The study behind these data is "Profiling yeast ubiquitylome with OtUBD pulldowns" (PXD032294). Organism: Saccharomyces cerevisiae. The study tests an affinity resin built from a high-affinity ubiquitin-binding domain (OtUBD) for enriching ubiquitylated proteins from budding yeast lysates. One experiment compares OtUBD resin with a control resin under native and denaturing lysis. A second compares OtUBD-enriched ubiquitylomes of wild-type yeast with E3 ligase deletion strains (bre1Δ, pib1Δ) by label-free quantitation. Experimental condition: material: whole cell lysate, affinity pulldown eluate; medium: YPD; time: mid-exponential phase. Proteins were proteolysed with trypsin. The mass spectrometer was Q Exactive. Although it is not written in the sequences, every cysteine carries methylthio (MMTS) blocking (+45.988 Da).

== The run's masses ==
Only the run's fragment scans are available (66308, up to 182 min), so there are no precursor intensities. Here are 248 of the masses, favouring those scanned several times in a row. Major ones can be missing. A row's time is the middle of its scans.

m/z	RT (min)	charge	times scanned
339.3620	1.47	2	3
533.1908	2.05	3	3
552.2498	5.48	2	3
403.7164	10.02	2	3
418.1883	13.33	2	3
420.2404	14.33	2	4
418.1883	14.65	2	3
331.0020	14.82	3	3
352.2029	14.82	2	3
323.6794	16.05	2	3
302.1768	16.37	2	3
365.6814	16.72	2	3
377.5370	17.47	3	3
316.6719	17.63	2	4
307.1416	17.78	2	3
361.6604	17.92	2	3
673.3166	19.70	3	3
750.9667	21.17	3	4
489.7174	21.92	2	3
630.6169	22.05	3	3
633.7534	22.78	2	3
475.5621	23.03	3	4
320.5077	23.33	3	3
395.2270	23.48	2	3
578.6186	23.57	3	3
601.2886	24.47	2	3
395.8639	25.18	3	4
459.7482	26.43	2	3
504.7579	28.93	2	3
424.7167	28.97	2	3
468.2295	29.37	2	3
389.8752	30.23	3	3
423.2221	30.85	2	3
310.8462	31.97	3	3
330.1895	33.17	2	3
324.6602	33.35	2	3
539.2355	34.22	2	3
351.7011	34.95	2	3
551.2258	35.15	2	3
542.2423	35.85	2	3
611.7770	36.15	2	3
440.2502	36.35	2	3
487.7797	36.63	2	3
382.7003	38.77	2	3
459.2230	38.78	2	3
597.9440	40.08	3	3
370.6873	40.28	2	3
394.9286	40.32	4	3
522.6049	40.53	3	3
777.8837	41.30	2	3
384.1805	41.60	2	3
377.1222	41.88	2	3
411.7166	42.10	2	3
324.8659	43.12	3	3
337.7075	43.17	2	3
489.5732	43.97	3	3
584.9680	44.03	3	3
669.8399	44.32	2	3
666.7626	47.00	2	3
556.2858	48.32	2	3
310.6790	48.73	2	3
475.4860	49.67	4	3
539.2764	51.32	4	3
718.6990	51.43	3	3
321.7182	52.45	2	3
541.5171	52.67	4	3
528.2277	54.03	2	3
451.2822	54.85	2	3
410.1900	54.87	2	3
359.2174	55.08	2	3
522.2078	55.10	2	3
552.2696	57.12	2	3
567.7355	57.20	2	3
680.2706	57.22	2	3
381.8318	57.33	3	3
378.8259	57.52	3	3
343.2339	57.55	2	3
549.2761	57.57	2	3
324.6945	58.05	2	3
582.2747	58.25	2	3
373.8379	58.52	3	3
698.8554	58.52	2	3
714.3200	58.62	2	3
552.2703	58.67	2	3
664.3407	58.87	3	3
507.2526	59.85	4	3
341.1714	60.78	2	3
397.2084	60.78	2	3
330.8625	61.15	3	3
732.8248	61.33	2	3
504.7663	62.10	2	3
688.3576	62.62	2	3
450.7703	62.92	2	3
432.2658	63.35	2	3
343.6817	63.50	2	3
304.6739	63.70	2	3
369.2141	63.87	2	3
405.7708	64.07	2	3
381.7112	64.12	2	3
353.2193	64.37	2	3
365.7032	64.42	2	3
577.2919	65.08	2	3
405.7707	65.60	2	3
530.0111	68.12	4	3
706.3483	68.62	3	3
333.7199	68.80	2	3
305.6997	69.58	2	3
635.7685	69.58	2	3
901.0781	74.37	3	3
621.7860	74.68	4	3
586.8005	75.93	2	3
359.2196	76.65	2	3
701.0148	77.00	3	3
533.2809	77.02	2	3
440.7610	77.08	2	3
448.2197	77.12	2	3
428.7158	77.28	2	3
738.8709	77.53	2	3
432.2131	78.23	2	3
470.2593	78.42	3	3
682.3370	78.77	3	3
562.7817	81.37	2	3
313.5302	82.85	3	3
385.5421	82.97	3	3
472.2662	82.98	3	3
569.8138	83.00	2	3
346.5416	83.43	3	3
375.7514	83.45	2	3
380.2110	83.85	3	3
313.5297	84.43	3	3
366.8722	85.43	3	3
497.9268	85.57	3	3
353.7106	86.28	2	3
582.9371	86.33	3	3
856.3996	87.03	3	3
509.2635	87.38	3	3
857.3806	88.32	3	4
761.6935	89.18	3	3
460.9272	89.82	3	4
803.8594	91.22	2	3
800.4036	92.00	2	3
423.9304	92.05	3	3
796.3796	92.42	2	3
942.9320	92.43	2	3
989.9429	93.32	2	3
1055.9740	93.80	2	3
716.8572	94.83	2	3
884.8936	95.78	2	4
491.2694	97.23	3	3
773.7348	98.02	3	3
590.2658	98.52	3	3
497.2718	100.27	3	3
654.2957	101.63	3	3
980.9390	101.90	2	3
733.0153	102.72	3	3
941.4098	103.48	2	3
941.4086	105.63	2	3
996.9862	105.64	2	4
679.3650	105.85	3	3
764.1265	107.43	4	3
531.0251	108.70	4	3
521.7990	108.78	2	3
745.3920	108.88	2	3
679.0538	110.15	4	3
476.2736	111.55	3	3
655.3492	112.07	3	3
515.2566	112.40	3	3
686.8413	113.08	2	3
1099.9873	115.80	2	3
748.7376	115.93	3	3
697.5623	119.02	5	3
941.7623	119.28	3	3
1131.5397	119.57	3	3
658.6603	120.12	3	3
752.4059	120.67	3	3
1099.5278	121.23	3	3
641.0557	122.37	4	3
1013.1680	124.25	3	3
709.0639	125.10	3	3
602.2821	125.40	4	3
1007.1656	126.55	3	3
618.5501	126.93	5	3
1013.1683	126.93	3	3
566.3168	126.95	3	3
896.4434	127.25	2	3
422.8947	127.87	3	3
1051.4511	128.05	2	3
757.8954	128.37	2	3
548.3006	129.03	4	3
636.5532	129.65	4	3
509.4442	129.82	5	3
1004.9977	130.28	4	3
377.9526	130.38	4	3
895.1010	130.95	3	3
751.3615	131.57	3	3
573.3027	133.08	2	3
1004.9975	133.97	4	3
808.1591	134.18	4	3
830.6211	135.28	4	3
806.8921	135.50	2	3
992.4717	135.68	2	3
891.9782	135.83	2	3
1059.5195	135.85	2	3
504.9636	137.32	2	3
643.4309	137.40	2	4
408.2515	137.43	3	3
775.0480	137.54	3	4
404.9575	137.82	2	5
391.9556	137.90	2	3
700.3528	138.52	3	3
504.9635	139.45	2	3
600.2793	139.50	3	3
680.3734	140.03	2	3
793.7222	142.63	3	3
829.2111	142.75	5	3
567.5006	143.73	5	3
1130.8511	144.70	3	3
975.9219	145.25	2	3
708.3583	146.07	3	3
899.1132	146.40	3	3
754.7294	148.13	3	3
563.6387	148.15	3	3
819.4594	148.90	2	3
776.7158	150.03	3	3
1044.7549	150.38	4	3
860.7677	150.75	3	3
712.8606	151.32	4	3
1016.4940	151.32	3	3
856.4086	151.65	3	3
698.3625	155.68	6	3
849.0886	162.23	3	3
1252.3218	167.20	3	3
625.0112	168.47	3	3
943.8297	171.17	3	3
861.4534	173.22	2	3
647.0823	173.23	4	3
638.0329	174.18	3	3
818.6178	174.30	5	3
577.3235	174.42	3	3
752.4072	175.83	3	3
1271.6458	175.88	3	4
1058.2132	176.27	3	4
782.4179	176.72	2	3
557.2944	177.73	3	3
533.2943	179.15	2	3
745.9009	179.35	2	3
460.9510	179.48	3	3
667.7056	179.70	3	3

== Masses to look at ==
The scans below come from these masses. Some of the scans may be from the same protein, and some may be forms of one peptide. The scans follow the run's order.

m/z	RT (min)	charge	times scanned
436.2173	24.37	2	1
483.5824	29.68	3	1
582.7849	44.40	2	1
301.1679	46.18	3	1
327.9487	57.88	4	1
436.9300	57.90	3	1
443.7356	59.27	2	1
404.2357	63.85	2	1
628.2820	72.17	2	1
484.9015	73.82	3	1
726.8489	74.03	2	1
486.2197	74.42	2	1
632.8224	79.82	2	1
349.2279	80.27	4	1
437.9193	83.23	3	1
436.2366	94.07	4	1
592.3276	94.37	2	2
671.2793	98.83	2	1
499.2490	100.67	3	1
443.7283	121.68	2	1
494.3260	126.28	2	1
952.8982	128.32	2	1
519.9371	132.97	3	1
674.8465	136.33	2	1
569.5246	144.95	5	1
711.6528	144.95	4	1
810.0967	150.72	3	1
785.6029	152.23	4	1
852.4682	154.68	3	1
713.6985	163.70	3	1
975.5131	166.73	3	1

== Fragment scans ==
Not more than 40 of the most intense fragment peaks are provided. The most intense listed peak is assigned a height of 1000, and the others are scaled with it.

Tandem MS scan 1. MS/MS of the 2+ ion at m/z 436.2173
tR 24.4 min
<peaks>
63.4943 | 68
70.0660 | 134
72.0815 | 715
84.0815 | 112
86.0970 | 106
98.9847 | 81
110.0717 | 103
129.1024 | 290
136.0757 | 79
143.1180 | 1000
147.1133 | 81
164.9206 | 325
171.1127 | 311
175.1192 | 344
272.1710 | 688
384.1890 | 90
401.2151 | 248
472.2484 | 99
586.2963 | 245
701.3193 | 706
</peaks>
Fragment ions:
143.12 a(2)
72.08 V immonium
701.32 y(6)
175.12 y(1)
171.11 b(2)
401.22 y(3)
586.30 y(5)
70.07 P immonium
472.25 y(4)
384.19 y(3)-NH3
Leading candidate: AVDNAPER (0.99)
Protein: ATP-dependent DNA helicase RRM3 (RRM3, P38766)

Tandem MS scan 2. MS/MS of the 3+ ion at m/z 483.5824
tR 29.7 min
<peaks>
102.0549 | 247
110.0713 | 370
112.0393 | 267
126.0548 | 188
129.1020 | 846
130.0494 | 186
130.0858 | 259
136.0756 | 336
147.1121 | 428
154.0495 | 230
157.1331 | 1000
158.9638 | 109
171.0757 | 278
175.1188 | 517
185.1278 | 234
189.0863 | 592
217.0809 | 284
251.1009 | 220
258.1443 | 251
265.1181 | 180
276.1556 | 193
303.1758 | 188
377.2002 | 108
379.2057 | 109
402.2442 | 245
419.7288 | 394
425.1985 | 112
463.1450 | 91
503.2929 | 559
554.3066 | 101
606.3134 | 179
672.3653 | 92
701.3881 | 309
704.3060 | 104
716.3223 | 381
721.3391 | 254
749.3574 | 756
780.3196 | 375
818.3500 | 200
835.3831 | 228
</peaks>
Fragment ions:
129.10 y(1)-H2O
147.11 y(1)
701.39 y(6)-H2O
130.09 y(1)-NH3
258.14 y(2)-H2O
102.05 E immonium
276.16 y(2)
377.20 y(3)
Leading candidate: TRNEQTTIQTEK (0.90)
Protein: Sister chromatid cohesion protein 1 (MCD1, Q12158)

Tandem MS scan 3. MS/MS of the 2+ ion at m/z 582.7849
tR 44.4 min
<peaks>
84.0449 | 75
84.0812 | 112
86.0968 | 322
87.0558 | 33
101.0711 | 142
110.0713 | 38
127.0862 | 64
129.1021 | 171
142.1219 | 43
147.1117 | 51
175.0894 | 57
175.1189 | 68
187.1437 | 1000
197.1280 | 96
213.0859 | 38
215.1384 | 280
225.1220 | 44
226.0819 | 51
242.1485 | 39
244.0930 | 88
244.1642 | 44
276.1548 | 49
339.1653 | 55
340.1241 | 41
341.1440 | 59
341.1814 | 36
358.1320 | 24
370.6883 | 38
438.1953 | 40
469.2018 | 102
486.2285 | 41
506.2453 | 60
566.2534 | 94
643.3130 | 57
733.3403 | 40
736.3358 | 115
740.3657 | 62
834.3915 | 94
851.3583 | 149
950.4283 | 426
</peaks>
Fragment ions:
187.14 a(2)
950.43 y(8)
86.10 L/I immonium
215.14 b(2)
129.10 y(1)-H2O
851.36 y(7)
736.34 y(6)
84.08 K-NH3 immonium
197.13 b(2)-H2O
84.04 E-H2O immonium
506.25 y(4)
147.11 y(1)
276.15 y(2)
Leading candidate: TIVDTETEEK (0.99)
Protein: Alpha-factor-transporting ATPase (STE6, P12866)

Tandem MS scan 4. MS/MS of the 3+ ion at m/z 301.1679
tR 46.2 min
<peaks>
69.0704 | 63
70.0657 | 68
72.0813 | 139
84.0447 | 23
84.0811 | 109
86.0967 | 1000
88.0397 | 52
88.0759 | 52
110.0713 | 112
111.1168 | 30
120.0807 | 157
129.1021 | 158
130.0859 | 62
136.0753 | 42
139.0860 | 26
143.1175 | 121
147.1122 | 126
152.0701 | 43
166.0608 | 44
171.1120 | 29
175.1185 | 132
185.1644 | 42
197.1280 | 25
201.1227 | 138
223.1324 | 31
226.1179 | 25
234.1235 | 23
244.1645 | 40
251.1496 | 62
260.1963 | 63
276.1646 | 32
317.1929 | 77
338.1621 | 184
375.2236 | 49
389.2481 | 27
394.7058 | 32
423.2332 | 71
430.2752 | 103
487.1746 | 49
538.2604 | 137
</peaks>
Fragment ions:
86.10 L/I immonium
338.16 y(5)²⁺
120.08 F immonium
538.26 y(4)
175.12 y(1)
110.07 H immonium
423.23 y(3)
251.15 int(IH)
88.04 D immonium
394.71 y(6)²⁺
Leading candidate: IIHDTFR (0.99)
Protein: DNA-directed RNA polymerase III subunit RPC1 (RPO31, P04051)

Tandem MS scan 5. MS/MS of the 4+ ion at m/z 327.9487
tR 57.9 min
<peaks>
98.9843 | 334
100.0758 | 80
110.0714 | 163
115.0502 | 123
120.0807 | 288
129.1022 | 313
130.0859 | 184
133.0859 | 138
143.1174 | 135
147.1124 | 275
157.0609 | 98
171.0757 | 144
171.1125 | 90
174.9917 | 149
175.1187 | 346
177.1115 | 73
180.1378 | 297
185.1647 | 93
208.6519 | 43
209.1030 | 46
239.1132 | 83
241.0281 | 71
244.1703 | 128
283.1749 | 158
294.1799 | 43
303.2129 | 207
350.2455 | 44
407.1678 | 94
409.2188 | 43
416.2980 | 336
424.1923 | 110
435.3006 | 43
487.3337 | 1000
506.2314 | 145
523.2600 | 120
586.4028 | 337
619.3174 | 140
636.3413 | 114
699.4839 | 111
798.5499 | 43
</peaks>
Fragment ions:
487.33 y(4)
175.12 y(1)
586.40 y(5)
416.30 y(3)
303.21 y(2)
110.07 H immonium
143.12 int(AV-CO)
244.17 y(4)²⁺
699.48 y(6)
424.19 int(NTHA)
171.11 int(AV)
239.11 int(TH)
209.10 int(HA)
350.25 y(6)²⁺
208.65 y(3)²⁺
435.30 y(8)²⁺
798.55 y(7)
409.22 int(THAV)
Leading candidate: SNTHAVLVALKR (0.99)
Protein: Proteasome subunit alpha type-6 (PRE5, P40302)

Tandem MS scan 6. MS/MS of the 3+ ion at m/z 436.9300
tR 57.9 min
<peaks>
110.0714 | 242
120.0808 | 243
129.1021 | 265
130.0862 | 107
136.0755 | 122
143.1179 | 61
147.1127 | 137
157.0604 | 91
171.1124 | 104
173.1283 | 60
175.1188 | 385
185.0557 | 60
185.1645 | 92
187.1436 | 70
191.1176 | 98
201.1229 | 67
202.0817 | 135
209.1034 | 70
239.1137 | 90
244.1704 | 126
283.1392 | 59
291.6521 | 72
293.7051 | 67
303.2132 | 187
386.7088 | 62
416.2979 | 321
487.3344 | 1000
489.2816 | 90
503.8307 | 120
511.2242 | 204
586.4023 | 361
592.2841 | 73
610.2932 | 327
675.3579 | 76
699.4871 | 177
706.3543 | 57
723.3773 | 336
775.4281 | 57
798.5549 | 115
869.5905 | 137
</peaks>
Same neutral mass as scan 5, at another charge and at about the same time. Shared peaks include scan 5's y(1), y(2), y(3), y(4), y(4)²⁺, y(5), y(6) and y(7).
Fragment ions:
487.33 y(4)
175.12 y(1)
586.40 y(5)
723.38 b(7)
610.29 b(6)
416.30 y(3)
110.07 H immonium
511.22 b(5)
303.21 y(2)
699.49 y(6)
869.59 y(8)
202.08 b(2)
244.17 y(4)²⁺
503.83 y(9)²⁺
798.55 y(7)
171.11 int(AV)
239.11 int(TH)
592.28 b(6)-H2O
209.10 int(HA)
293.71 y(5)²⁺
143.12 int(AV-CO)
185.06 b(2)-NH3
706.35 b(7)-NH3
Leading candidate: SNTHAVLVALKR (0.99)
Protein: Proteasome subunit alpha type-6 (PRE5, P40302)

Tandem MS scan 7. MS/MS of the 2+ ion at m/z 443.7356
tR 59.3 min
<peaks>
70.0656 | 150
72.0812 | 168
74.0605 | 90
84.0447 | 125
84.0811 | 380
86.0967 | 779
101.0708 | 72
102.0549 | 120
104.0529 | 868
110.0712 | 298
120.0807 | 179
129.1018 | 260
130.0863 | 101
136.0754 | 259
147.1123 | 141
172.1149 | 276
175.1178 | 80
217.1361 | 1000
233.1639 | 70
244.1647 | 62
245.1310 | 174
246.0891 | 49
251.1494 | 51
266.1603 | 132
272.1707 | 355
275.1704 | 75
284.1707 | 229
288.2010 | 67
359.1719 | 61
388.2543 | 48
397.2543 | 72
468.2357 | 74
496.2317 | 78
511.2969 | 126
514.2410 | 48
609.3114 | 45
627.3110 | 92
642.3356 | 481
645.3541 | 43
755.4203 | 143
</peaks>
Fragment ions:
217.14 a(2)
104.05 M immonium
86.10 L/I immonium
642.34 y(5)
84.08 K-NH3 immonium
110.07 H immonium
129.10 y(1)-H2O
284.17 y(2)
245.13 b(2)
755.42 y(6)
147.11 y(1)
266.16 y(2)-H2O
511.30 y(4)
130.09 y(1)-NH3
496.23 int(MNLH)
397.25 y(3)
359.17 int(LMN)
251.15 int(LH)
246.09 int(MN)
Leading candidate: MLMNLHK (0.99)
Protein: Ubiquitin carboxyl-terminal hydrolase RPN11 (RPN11, P43588)

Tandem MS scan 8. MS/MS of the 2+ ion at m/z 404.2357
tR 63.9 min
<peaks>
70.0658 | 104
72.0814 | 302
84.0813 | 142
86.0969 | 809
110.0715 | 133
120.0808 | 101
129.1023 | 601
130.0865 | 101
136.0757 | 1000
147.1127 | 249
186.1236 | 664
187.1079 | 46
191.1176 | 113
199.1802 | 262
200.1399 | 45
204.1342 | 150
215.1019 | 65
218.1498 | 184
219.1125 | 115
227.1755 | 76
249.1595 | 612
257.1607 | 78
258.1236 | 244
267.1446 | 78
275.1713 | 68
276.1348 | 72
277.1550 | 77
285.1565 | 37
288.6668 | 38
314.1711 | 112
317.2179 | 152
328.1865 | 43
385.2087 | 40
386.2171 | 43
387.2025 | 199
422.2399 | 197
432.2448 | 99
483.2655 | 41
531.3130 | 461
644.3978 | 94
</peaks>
Fragment ions:
136.08 Y immonium
86.10 L/I immonium
249.16 a(2)
129.10 y(1)-H2O
531.31 y(5)
72.08 V immonium
147.11 y(1)
218.15 y(2)
317.22 y(3)
84.08 K-NH3 immonium
314.17 int(VDV)
130.09 y(1)-NH3
432.24 y(4)
644.40 y(6)
277.16 b(2)
215.10 int(VD)
187.11 int(VD-CO)
200.14 y(2)-H2O
328.19 int(IVD)
385.21 int(VDVA)
Leading candidate: YIVDVAK (0.95)
Protein: 26S proteasome regulatory subunit 8 homolog (RPT6, Q01939)

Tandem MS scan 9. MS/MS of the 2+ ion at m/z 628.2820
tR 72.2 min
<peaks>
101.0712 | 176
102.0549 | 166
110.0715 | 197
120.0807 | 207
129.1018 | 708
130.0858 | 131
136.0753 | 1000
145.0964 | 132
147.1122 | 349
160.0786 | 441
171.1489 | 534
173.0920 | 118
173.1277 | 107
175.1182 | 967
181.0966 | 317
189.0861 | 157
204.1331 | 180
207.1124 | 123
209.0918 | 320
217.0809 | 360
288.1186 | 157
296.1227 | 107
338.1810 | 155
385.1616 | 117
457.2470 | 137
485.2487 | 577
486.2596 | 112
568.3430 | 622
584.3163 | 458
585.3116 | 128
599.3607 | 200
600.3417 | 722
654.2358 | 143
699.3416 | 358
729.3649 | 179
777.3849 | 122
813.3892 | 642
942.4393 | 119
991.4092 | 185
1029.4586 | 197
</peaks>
Fragment ions:
136.08 Y immonium
175.12 y(1)
813.39 y(6)
485.25 y(3)
584.32 y(4)
217.08 int(SE)
699.34 y(5)
209.09 b(2)-H2O
120.08 F immonium
1029.46 y(8)
102.05 a(1)
189.09 int(SE-CO)
338.18 y(2)
654.24 b(6)-H2O
296.12 b(3)-H2O
Leading candidate: EPSENDVFYR (0.99)
Protein: DNA-directed RNA polymerase III subunit RPC1 (RPO31, P04051)

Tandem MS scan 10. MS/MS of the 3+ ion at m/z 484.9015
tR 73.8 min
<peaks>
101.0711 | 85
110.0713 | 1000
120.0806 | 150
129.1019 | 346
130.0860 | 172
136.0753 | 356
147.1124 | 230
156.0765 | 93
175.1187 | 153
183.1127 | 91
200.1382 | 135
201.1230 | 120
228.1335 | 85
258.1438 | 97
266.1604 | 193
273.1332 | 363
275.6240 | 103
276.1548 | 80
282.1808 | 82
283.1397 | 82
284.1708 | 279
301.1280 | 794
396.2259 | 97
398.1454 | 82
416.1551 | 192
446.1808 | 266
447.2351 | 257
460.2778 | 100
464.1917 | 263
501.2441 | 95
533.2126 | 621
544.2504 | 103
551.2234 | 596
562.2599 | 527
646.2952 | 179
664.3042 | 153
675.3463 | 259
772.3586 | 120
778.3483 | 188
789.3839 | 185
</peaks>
Fragment ions:
110.07 H immonium
301.13 b(2)
533.21 b(4)-H2O
551.22 b(4)
562.26 y(4)
273.13 a(2)
136.08 Y immonium
129.10 y(1)-H2O
284.17 y(2)
446.18 b(3)-H2O
464.19 b(3)
675.35 y(5)
447.24 y(3)
147.11 y(1)
266.16 y(2)-H2O
416.16 int(DYH)
778.35 b(6)
789.38 y(6)
646.30 b(5)-H2O
130.09 y(1)-NH3
664.30 b(5)
200.14 int(LN-CO)
772.36 y(6)-NH3
201.12 int(SL)
544.25 y(4)-H2O
183.11 int(SL-H2O)
228.13 int(LN)
Leading candidate: HYYSLNIDYHK (0.99)
Protein: Ubiquitin carboxyl-terminal hydrolase RPN11 (RPN11, P43588)

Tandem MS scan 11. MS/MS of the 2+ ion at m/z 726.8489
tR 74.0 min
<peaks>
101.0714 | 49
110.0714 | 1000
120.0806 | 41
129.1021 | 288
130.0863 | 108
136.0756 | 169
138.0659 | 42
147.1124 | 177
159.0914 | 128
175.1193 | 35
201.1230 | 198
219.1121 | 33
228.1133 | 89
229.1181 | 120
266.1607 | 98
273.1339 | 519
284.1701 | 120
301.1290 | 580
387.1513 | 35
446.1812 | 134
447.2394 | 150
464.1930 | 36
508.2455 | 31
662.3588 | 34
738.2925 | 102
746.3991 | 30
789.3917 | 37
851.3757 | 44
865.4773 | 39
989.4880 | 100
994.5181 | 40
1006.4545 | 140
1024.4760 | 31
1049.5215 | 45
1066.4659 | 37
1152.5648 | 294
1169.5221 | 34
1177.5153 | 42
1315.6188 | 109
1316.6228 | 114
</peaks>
Same neutral mass as scan 10, at another charge and at about the same time. Shared peaks include that scan's b(2), b(3), y(1), y(2), y(3) and y(6).
Fragment ions:
110.07 H immonium
301.13 b(2)
273.13 a(2)
1152.56 y(9)
129.10 y(1)-H2O
201.12 int(SL)
147.11 y(1)
136.08 Y immonium
447.24 y(3)
1006.45 b(8)
446.18 b(3)-H2O
229.12 int(ID)
284.17 y(2)
1316.62 y(10) isotope
1315.62 y(10)
130.09 y(1)-NH3
989.49 y(8)
266.16 y(2)-H2O
789.39 y(6)
464.19 b(3)
1169.52 b(9)
Leading candidate: HYYSLNIDYHK (0.99)
Protein: Ubiquitin carboxyl-terminal hydrolase RPN11 (RPN11, P43588)

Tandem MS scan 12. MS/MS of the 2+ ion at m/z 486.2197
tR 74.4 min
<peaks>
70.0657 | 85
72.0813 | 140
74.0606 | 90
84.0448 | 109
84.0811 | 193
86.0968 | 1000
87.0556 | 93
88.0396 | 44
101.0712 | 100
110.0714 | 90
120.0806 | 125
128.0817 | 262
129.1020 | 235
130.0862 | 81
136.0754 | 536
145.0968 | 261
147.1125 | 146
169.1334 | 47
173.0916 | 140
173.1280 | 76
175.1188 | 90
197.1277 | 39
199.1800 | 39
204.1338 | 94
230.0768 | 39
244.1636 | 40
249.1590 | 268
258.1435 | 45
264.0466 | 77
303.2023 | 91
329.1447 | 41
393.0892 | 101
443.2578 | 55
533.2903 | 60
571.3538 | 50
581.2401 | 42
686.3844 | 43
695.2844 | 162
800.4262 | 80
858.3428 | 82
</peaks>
Fragment ions:
86.10 L/I immonium
136.08 Y immonium
249.16 a(2)
129.10 y(1)-H2O
84.08 K-NH3 immonium
695.28 y(6)
147.11 y(1)
72.08 V immonium
84.04 E-H2O immonium
393.09 int(NCE)
204.13 y(2)
87.06 N immonium
303.20 y(3)
858.34 y(7)
130.09 y(1)-NH3
264.05 int(NC)
581.24 y(5)
Leading candidate: LYNCEVGK (0.99)
Protein: Alpha-factor-transporting ATPase (STE6, P12866)

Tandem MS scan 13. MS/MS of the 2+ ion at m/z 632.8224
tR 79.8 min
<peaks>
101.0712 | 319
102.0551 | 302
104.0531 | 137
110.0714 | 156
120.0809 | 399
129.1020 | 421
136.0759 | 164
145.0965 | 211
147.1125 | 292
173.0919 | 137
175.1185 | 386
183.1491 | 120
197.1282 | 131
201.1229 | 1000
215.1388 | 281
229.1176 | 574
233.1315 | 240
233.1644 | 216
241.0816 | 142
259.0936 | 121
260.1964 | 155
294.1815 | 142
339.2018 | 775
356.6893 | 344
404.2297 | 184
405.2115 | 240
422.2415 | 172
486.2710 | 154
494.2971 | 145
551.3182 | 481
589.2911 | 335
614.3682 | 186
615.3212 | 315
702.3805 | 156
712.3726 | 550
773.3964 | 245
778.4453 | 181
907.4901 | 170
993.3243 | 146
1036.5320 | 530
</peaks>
Fragment ions:
201.12 a(2)
229.12 b(2)
1036.53 y(9)
551.32 y(5)
129.10 y(1)-H2O
102.06 E immonium
147.11 y(1)
405.21 int(IGYA)
778.45 y(7)
907.49 y(8)
136.08 Y immonium
260.20 y(2)
494.30 y(4)
Leading candidate: VEEENIGYALK (0.99)
Protein: Alpha-factor-transporting ATPase (STE6, P12866)

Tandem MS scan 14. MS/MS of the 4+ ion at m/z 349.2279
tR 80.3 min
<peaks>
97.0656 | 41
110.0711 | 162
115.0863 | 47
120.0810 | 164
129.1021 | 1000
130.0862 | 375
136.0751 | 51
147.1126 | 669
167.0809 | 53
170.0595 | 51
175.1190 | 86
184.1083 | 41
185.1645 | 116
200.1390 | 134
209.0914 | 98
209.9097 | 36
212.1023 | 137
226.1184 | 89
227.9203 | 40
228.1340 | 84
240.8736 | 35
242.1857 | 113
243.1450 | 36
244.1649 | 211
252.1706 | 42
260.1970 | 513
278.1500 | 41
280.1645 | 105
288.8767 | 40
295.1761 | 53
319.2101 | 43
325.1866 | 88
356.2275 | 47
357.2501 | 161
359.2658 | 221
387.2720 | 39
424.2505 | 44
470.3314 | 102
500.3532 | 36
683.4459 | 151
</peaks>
Fragment ions:
129.10 y(1)-H2O
147.11 y(1)
260.20 y(2)
130.09 y(1)-NH3
359.27 y(3)
683.45 y(6)
242.19 y(2)-H2O
226.12 b(2)-NH3
325.19 int(PNI)
356.23 b(3)
243.15 b(2)
Leading candidate: NKINLKPNIVLK (0.99)
Protein: Guanine nucleotide-binding protein subunit beta (STE4, P18851)

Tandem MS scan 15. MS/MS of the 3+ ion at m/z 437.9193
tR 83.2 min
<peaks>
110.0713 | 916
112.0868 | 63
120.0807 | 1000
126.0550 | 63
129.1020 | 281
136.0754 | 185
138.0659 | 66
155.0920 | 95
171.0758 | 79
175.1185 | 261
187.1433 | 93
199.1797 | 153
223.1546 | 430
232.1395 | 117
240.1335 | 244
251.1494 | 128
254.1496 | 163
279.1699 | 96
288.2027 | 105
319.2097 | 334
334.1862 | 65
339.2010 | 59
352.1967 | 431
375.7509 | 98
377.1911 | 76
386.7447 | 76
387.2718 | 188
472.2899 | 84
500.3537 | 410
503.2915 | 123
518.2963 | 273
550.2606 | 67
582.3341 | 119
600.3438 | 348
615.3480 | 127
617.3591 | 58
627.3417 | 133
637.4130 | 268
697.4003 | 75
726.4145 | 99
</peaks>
Fragment ions:
120.08 F immonium
600.34 y(6)
518.30 b(4)
175.12 y(1)
615.35 b(5)
503.29 y(5)
582.33 y(6)-H2O
697.40 y(7)
112.09 R-NH3 immonium
Leading candidate: KIEFPPPSVAAR (0.90)
Protein: 26S proteasome regulatory subunit 8 homolog (RPT6, Q01939)

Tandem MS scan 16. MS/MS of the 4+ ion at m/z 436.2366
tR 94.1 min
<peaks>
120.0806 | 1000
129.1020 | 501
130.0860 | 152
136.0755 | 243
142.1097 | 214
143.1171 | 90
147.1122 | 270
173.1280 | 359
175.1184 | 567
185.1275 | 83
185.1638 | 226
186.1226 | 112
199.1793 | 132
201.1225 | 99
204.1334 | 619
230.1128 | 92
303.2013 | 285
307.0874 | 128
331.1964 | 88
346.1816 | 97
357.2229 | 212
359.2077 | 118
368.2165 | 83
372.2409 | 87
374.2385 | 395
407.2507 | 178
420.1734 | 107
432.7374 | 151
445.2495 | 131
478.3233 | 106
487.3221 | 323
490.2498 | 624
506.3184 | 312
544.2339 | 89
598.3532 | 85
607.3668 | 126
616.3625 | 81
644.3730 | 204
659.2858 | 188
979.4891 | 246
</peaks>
Fragment ions:
120.08 F immonium
490.25 b(8)²⁺
204.13 y(2)
129.10 y(1)-H2O
374.24 y(4)
173.13 int(VT-CO)
487.32 y(5)
506.32 b(4)
303.20 y(3)
147.11 y(1)
979.49 b(8)
407.25 b(3)
130.09 y(1)-NH3
432.74 b(7)²⁺
607.37 b(5)
359.21 b(6)-H2O²⁺
186.12 y(2)-H2O
478.32 a(4)
201.12 int(VT)
230.11 int(TQ)
598.35 y(6)-H2O
185.13 int(LA)
368.22 b(6)²⁺
616.36 y(6)
Leading candidate: RIHVTQEDFELAVGK (0.99)
Protein: 26S proteasome regulatory subunit 8 homolog (RPT6, Q01939)

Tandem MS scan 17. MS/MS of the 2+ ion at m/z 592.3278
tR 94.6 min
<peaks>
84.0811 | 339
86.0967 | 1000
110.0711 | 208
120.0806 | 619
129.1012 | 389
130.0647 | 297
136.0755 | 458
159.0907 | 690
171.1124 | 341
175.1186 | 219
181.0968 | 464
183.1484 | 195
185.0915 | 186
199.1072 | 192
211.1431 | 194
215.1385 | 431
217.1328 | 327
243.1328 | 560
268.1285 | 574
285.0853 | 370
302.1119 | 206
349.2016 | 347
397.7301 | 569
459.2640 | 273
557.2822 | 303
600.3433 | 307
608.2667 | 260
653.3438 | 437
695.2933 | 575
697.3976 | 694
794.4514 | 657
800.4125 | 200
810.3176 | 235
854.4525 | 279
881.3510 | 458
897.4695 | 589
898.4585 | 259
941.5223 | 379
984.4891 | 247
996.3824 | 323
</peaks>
Against scan 15, the neutral mass is about 128.10 Da lighter. The peaks in common include that scan's y(1), y(6) and y(7).
Fragment ions:
86.10 L/I immonium
697.40 y(7)
794.45 y(8)
120.08 F immonium
397.73 y(8)²⁺
243.13 b(2)
215.14 a(2)
941.52 y(9)
349.20 y(7)²⁺
600.34 y(6)
175.12 y(1)
Leading candidate: IEFPPPSVAAR (0.99)
Protein: 26S proteasome regulatory subunit 8 homolog (RPT6, Q01939)

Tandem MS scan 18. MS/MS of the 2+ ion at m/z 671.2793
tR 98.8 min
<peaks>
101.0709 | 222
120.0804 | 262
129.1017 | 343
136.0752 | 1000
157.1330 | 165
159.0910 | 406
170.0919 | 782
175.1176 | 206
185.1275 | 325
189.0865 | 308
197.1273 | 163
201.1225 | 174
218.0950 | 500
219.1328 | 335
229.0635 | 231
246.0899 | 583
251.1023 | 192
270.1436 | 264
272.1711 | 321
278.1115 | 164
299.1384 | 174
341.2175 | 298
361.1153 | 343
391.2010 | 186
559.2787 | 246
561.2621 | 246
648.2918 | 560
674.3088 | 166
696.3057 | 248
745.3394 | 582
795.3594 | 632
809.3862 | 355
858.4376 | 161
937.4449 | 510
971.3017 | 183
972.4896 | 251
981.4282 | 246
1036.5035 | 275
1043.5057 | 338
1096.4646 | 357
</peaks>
Fragment ions:
795.36 y(7)
246.09 b(2)
648.29 y(6)
218.10 a(2)
159.09 W immonium
1096.46 y(9)
129.10 y(1)-H2O
361.12 b(3)
120.08 F immonium
561.26 y(5)
229.06 b(2)-NH3
Leading candidate: NMDWFSGENNK (0.99)
Protein: Alpha-factor-transporting ATPase (STE6, P12866)

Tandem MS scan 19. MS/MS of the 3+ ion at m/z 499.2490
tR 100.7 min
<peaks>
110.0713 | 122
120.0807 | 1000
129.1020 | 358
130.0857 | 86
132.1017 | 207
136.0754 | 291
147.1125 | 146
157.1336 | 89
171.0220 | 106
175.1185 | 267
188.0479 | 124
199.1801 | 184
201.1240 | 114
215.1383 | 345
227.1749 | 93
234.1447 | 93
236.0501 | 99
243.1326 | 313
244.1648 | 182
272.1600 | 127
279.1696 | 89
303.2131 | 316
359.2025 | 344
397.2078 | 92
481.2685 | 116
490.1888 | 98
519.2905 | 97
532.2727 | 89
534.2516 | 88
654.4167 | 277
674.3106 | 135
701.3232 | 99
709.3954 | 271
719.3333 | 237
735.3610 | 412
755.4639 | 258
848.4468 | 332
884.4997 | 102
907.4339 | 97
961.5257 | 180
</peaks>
Fragment ions:
735.36 y(6)
848.45 y(7)
303.21 y(2)
175.12 y(1)
961.53 y(8)
272.16 int(SAI)
481.27 y(8)²⁺
236.05 a(2)
519.29 y(4)
Leading candidate: NCSAILLSETDKR (0.90)
Protein: DNA-directed RNA polymerase III subunit RPC1 (RPO31, P04051)

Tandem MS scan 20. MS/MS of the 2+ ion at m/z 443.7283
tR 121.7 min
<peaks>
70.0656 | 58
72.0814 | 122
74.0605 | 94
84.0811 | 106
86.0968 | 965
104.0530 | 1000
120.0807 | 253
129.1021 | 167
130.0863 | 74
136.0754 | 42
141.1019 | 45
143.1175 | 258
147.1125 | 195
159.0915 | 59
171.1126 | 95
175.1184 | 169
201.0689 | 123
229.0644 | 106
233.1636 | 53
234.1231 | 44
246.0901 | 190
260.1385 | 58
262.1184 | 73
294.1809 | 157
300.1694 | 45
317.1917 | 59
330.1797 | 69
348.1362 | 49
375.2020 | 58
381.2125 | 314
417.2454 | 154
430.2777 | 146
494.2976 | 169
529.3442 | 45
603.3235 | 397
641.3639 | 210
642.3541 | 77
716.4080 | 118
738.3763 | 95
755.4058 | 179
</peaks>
Fragment ions:
104.05 M immonium
86.10 L/I immonium
381.21 y(3)
120.08 F immonium
641.36 y(5)
147.11 y(1)
246.09 b(2)
755.41 y(6)
494.30 y(4)
129.10 y(1)-H2O
294.18 y(2)
229.06 b(2)-NH3
84.08 K-NH3 immonium
738.38 y(6)-NH3
130.09 y(1)-NH3
262.12 int(NF)
375.20 int(NFL)
234.12 int(NF-CO)
Leading candidate: MNFLSFK (0.99)
Protein: Alpha-factor-transporting ATPase (STE6, P12866)

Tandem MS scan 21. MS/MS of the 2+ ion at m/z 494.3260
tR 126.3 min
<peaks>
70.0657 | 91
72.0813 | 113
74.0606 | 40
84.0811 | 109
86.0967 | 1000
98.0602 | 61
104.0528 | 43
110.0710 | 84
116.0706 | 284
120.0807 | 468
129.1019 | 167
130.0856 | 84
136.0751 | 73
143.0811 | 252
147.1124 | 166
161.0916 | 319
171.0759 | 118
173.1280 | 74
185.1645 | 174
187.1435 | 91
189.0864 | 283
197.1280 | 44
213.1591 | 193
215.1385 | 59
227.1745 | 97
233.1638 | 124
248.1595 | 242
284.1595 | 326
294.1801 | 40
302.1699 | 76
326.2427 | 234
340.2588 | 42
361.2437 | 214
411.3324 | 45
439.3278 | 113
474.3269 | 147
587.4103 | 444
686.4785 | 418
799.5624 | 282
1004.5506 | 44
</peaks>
Fragment ions:
86.10 L/I immonium
587.41 y(5)
686.48 y(6)
284.16 b(3)-H2O
161.09 a(2)
189.09 b(2)
799.56 y(7)
248.16 y(2)
326.24 int(LVL)
361.24 y(3)
213.16 int(LV)
185.16 int(LV-CO)
129.10 y(1)-H2O
147.11 y(1)
474.33 y(4)
171.08 b(2)-H2O
72.08 V immonium
439.33 int(LVLL)
84.08 K-NH3 immonium
227.17 int(LL)
187.14 int(TL-CO)
130.09 y(1)-NH3
302.17 b(3)
215.14 int(TL)
197.13 int(TL-H2O)
340.26 int(LLL)
74.06 T immonium
Leading candidate: STLVLLLTK (0.99)
Protein: Alpha-factor-transporting ATPase (STE6, P12866)

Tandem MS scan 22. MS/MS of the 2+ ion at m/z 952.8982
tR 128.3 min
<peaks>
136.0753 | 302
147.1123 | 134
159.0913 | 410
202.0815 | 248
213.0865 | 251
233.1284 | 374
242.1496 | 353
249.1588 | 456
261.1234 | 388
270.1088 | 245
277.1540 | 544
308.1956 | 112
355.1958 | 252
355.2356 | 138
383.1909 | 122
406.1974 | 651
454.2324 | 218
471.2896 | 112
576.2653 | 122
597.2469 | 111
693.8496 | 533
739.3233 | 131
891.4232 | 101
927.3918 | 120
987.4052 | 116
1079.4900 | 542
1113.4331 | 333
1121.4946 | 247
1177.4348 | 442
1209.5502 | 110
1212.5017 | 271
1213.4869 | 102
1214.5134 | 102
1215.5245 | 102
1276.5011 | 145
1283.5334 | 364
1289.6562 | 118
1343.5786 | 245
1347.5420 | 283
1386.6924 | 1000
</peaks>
Fragment ions:
1177.43 y(10)
159.09 W immonium
1283.53 y(12)-CH4SO
1113.43 y(10)-CH4SO
1347.54 y(12)
1212.50 y(11)-CH4SO
1276.50 y(11)
147.11 y(1)
927.39 y(8)
597.25 y(5)
Leading candidate: SSPDGLAVCTGSWDSTM[+15.9949]K at M+1 (0.85)
Protein: Guanine nucleotide-binding protein subunit beta (STE4, P18851)

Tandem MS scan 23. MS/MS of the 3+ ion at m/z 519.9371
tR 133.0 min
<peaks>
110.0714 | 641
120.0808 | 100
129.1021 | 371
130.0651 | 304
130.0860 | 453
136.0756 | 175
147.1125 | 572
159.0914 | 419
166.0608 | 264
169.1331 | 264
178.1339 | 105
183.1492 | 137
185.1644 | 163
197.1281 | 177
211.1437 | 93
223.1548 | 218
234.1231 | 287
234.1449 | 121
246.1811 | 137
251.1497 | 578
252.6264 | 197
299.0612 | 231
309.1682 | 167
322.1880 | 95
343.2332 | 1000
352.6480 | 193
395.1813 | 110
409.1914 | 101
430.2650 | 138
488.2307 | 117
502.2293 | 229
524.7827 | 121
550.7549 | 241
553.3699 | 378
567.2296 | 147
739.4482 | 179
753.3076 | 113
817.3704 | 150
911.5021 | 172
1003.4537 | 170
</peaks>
Fragment ions:
110.07 H immonium
251.15 b(2)
147.11 y(1)
130.09 y(1)-NH3
159.09 W immonium
129.10 y(1)-H2O
550.75 b(9)²⁺
502.23 b(8)²⁺
223.15 a(2)
1003.45 b(8)
817.37 b(7)
395.18 int(HAW)
409.19 b(7)²⁺
322.19 b(3)
Leading candidate: LHAWHGDWPLPTK (0.99)
Protein: a variant or close relative of Alcohol dehydrogenase 1 (ADH1, P00330)

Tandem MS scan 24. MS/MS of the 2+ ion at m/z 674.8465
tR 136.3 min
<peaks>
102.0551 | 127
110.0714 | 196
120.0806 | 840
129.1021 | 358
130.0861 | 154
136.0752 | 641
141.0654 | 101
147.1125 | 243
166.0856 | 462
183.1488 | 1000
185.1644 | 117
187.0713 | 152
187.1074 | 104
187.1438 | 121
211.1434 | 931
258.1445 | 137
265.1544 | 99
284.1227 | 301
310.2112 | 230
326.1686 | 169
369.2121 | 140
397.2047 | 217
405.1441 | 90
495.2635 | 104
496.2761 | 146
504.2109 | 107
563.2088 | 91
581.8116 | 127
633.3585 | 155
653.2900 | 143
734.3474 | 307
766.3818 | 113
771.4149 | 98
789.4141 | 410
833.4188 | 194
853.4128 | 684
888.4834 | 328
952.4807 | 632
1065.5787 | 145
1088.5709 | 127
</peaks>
Fragment ions:
853.41 y(7)
952.48 y(8)
789.41 y(7)-CH4SO
129.10 y(1)-H2O
888.48 y(8)-CH4SO
284.12 b(3)
147.11 y(1)
310.21 int(PLV)
397.20 b(4)
326.17 int(DPL)
130.09 y(1)-NH3
187.07 b(2)
496.28 b(5)
653.29 y(5)
369.21 a(4)
258.14 y(2)-H2O
581.81 y(10)²⁺
102.06 E immonium
766.38 y(6)
Leading candidate: ADPLVSLMM[+15.9949]VEK (0.55); alternatively ADPLVSLM[+15.9949]MVEK (0.40)
The doubt is over which residue is modified.
Protein: 26S proteasome regulatory subunit 8 homolog (RPT6, Q01939)

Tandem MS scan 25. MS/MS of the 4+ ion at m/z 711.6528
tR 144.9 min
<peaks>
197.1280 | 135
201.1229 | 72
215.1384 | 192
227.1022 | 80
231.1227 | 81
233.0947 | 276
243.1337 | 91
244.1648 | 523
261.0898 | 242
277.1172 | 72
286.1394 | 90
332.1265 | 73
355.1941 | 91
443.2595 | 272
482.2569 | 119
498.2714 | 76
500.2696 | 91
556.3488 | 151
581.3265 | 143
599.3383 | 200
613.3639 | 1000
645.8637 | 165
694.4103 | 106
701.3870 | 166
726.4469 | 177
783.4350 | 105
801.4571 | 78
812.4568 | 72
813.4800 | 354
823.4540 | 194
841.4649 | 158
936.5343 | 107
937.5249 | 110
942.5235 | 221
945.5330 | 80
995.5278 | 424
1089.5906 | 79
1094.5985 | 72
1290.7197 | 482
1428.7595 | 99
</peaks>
Fragment ions:
613.36 y(6)
244.16 y(2)
813.48 y(8)
443.26 y(4)
942.52 y(9)
599.34 b(5)
823.45 b(7)-H2O
215.14 a(2)
726.45 y(7)
841.46 b(7)
556.35 y(5)
581.33 b(5)-H2O
197.13 int(PV)
482.26 b(4)-H2O
937.52 b(8)-NH3
936.53 b(8)-H2O
694.41 b(6)-H2O
1428.76 y(13)
500.27 b(4)
355.19 y(3)-NH3
243.13 b(2)
945.53 y(17)²⁺
227.10 int(PE)
1089.59 y(10)
277.12 int(FE)
812.46 b(14)-H2O²⁺
201.12 int(SL)
Leading candidate: EIKEVIELPVKHPELFESLGIAQPK (0.99)
Protein: 26S proteasome regulatory subunit 8 homolog (RPT6, Q01939)

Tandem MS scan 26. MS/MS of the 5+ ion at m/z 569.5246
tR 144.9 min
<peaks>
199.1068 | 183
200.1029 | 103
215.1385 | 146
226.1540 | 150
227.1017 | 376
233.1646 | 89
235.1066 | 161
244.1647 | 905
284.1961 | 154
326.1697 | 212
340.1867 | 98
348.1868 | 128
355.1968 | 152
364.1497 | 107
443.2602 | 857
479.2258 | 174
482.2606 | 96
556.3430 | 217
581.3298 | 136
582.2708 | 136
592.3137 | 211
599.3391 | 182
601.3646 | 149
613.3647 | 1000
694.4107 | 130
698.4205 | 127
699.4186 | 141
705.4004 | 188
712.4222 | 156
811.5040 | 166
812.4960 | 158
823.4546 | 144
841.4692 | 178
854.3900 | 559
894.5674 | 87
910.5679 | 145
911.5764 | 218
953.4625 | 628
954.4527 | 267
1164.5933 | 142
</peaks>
Same neutral mass as scan 25, in a different charge state and at about the same time. Shared peaks include scan 25's b(5), b(7), y(2), y(4), y(5) and y(6).
Fragment ions:
613.36 y(6)
244.16 y(2)
443.26 y(4)
227.10 int(PE)
556.34 y(5)
199.11 int(PE-CO)
599.34 b(5)
841.47 b(7)
712.42 b(6)
284.20 int(LGI)
355.20 y(3)-NH3
226.15 y(2)-H2O
215.14 a(2)
823.45 b(7)-H2O
581.33 b(5)-H2O
694.41 b(6)-H2O
364.15 int(FES)
200.10 int(AQ)
340.19 int(ELP)
482.26 b(4)-H2O
Leading candidate: EIKEVIELPVKHPELFESLGIAQPK (0.90)
Protein: 26S proteasome regulatory subunit 8 homolog (RPT6, Q01939)

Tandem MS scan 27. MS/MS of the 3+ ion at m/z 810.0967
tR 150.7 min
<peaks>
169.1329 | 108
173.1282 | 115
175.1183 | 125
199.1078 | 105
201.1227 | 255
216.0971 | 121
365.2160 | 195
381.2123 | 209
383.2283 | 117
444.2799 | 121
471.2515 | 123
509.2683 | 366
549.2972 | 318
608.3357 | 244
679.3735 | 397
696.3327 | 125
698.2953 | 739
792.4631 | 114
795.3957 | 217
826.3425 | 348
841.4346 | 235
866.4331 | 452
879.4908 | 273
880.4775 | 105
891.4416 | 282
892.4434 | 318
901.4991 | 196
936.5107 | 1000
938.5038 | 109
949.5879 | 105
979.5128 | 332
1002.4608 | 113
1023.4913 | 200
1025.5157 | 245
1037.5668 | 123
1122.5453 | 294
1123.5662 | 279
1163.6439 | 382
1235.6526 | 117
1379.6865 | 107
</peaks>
Fragment ions:
936.51 y(9)
866.43 b(8)
679.37 y(6)
1163.64 y(12)
509.27 y(4)
979.51 b(9)
1123.57 b(11)
879.49 y(8)
201.12 y(2)-NH3
608.34 y(5)
795.40 b(7)
381.21 y(3)
696.33 b(6)
216.10 int(SGA)
792.46 y(7)
1379.69 b(15)
Leading candidate: LMAGHWVAISGAAGGLGSLAVQYAK (0.99)
Protein: Alcohol dehydrogenase 1 (ADH1, P00330)

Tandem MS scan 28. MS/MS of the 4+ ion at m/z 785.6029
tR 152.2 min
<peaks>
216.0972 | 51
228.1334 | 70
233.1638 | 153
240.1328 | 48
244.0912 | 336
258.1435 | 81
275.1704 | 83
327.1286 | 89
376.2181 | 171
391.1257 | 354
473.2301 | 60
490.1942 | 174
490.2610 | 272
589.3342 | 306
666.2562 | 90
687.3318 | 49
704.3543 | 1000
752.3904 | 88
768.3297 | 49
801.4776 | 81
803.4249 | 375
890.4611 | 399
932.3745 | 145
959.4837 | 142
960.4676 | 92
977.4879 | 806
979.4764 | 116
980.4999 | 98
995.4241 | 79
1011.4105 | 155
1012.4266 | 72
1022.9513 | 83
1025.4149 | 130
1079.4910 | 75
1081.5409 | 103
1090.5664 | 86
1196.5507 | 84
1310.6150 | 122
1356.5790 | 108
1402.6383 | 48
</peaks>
Fragment ions:
704.35 y(6)
977.49 y(9)
890.46 y(8)
803.42 y(7)
391.13 b(3)
244.09 b(2)
589.33 y(5)
490.26 y(4)
490.19 b(4)
376.22 y(3)
932.37 b(16)²⁺
959.48 y(9)-H2O
1025.41 b(17)²⁺
1356.58 b(11)
960.47 y(9)-NH3
327.13 b(3)-CH4SO
1090.57 y(10)
275.17 y(2)
258.14 y(2)-NH3
995.42 b(8)
473.23 y(4)-NH3
216.10 a(2)
687.33 y(6)-NH3
Leading candidate: DQM[+15.9949]VVGWYHSHPGFGCWLSSVDVNTQK (0.99)
Protein: Ubiquitin carboxyl-terminal hydrolase RPN11 (RPN11, P43588)

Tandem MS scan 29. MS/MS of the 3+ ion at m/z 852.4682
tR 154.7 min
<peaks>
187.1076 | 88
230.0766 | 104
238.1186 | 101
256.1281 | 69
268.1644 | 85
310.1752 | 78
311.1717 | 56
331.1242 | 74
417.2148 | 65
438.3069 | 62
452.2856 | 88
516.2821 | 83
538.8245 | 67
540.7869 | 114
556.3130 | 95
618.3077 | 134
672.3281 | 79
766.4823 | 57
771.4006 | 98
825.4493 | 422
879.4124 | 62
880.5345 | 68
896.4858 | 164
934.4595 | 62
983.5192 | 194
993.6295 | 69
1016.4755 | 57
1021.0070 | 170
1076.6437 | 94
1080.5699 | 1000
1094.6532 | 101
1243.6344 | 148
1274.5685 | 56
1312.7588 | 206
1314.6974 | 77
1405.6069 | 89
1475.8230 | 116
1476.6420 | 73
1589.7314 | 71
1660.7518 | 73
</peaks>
Fragment ions:
1080.57 y(10)
825.45 y(7)
1312.76 b(12)
983.52 y(9)
896.49 y(8)
1243.63 y(11)
1475.82 b(13)
540.79 y(10)²⁺
1094.65 b(10)
238.12 int(PSA-H2O)
556.31 y(4)
1076.64 b(10)-H2O
187.11 int(VS)
516.28 int(PTAFV)
310.18 y(2)
256.13 int(PSA)
538.82 b(10)-H2O²⁺
417.21 int(PTAF)
438.31 b(4)
766.48 b(7)
Leading candidate: KPIVSIQNLTFAYPSAPTAFVYK (0.99)
Protein: Alpha-factor-transporting ATPase (STE6, P12866)

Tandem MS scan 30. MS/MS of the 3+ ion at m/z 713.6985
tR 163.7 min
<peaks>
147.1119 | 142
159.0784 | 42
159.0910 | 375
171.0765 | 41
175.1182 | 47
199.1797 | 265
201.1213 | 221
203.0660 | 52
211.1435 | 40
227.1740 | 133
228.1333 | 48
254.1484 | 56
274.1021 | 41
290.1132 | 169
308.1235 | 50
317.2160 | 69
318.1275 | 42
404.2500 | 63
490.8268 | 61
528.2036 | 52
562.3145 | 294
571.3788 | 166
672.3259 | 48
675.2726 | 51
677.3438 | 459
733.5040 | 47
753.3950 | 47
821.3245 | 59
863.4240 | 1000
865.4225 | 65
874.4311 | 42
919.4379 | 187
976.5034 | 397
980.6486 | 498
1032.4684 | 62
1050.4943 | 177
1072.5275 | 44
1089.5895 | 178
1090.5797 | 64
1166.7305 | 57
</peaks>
Fragment ions:
863.42 y(8)
677.34 y(7)
976.50 y(9)
159.09 W immonium
562.31 y(6)
199.18 a(2)
201.12 int(LS)
919.44 b(9)
1089.59 y(10)
1050.49 b(10)
147.11 y(1)
227.17 b(2)
317.22 y(3)
404.25 y(4)
1032.47 b(10)-H2O
203.07 int(DS)
274.10 int(DSA)
Leading candidate: ILSASQDGFMLIWDSASGLK (0.99)
Protein: Guanine nucleotide-binding protein subunit beta (STE4, P18851)

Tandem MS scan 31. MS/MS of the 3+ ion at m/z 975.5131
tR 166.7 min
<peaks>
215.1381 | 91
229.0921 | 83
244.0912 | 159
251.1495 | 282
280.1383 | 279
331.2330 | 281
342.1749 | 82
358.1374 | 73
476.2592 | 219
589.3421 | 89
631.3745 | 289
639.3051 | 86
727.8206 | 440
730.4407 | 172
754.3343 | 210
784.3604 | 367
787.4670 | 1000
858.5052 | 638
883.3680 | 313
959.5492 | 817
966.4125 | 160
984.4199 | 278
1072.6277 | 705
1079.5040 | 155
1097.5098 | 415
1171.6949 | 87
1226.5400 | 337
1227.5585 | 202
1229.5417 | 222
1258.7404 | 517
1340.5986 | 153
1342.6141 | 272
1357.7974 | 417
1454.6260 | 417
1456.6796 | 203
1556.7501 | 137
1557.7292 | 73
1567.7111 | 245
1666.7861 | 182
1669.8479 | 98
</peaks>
Fragment ions:
787.47 y(8)
959.55 y(10)
1072.63 y(11)
858.51 y(9)
1258.74 y(13)
727.82 b(13)²⁺
1357.80 y(14)
1454.63 b(13)
1097.51 b(10)
784.36 b(14)²⁺
1226.54 b(11)
883.37 b(8)
631.37 y(6)
251.15 b(2)
331.23 y(3)
984.42 b(9)
1567.71 b(14)
754.33 b(7)
1666.79 b(15)
730.44 y(7)
966.41 b(9)-H2O
244.09 int(EN)
1079.50 b(10)-H2O
1340.60 b(12)
215.14 int(TL)
1171.69 y(12)
639.31 b(6)
229.09 int(NN)
342.17 int(NNI)
Leading candidate: HLSETADETLENNIVSVLTAGVNSVAIK (0.99)
Protein: Ubiquitin carboxyl-terminal hydrolase RPN11 (RPN11, P43588)

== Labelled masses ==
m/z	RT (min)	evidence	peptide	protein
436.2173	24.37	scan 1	AVDNAPER	RRM3
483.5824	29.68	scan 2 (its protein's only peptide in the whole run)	TRNEQTTIQTEK	MCD1 (rests on one peptide)
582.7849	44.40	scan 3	TIVDTETEEK	STE6
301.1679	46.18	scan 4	IIHDTFR	RPO31
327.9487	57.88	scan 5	SNTHAVLVALKR	PRE5
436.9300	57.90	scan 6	SNTHAVLVALKR	PRE5
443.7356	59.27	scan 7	MLMNLHK	RPN11
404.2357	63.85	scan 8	YIVDVAK	RPT6
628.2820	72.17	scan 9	EPSENDVFYR	RPO31
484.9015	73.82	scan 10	HYYSLNIDYHK	RPN11
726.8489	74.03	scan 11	HYYSLNIDYHK	RPN11
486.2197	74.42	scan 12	LYNCEVGK	STE6
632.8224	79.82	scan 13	VEEENIGYALK	STE6
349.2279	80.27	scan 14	NKINLKPNIVLK	STE4
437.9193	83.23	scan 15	KIEFPPPSVAAR	RPT6
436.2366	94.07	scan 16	RIHVTQEDFELAVGK	RPT6
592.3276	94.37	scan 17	IEFPPPSVAAR	RPT6
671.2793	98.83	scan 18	NMDWFSGENNK	STE6
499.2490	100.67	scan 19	NCSAILLSETDKR	RPO31
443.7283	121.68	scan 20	MNFLSFK	STE6
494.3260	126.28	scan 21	STLVLLLTK	STE6
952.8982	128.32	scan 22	SSPDGLAVCTGSWDSTM[+15.9949]K at M+1	STE4
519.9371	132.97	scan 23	LHAWHGDWPLPTK	a variant or close relative of ADH1
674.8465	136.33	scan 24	ADPLVSLMM[+15.9949]VEK (site uncertain)	RPT6
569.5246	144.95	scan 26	EIKEVIELPVKHPELFESLGIAQPK	RPT6
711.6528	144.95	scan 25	EIKEVIELPVKHPELFESLGIAQPK	RPT6
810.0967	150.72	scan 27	LMAGHWVAISGAAGGLGSLAVQYAK	ADH1
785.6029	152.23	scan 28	DQM[+15.9949]VVGWYHSHPGFGCWLSSVDVNTQK	RPN11
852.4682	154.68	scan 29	KPIVSIQNLTFAYPSAPTAFVYK	STE6
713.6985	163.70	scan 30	ILSASQDGFMLIWDSASGLK	STE4
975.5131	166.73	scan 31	HLSETADETLENNIVSVLTAGVNSVAIK	RPN11

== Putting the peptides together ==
- Scans 3, 12, 13, 18, 20, 21 and 29: 7 peptides of Alpha-factor-transporting ATPase (STE6, P12866). These scans cover residues 1-7, 613-622, 674-684, 807-817, 1049-1071 and 1094-1110 of its 1290 residues.
- Scans 4, 9 and 19: 3 peptides of DNA-directed RNA polymerase III subunit RPC1 (RPO31, P04051). These scans cover residues 109-121, 178-184 and 1250-1259 of its 1460 residues.
- Scans 7, 10, 11, 28 and 31: 4 peptides of Ubiquitin carboxyl-terminal hydrolase RPN11 (RPN11, P43588). These scans cover residues 101-127, 195-205, 212-218 and 279-306 of its 306 residues.
- Scans 8, 15, 16, 17, 24, 25 and 26: 6 peptides of 26S proteasome regulatory subunit 8 homolog (RPT6, Q01939). These scans cover residues 94-100, 130-141, 159-183, 313-324 and 374-388 of its 405 residues.
- Scans 14, 22 and 30: 3 peptides of Guanine nucleotide-binding protein subunit beta (STE4, P18851). These scans cover residues 78-89, 107-126 and 399-416 of its 423 residues.
- Scans 23 and 27: 2 peptides of Alcohol dehydrogenase 1 (ADH1, P00330) or of its close relatives.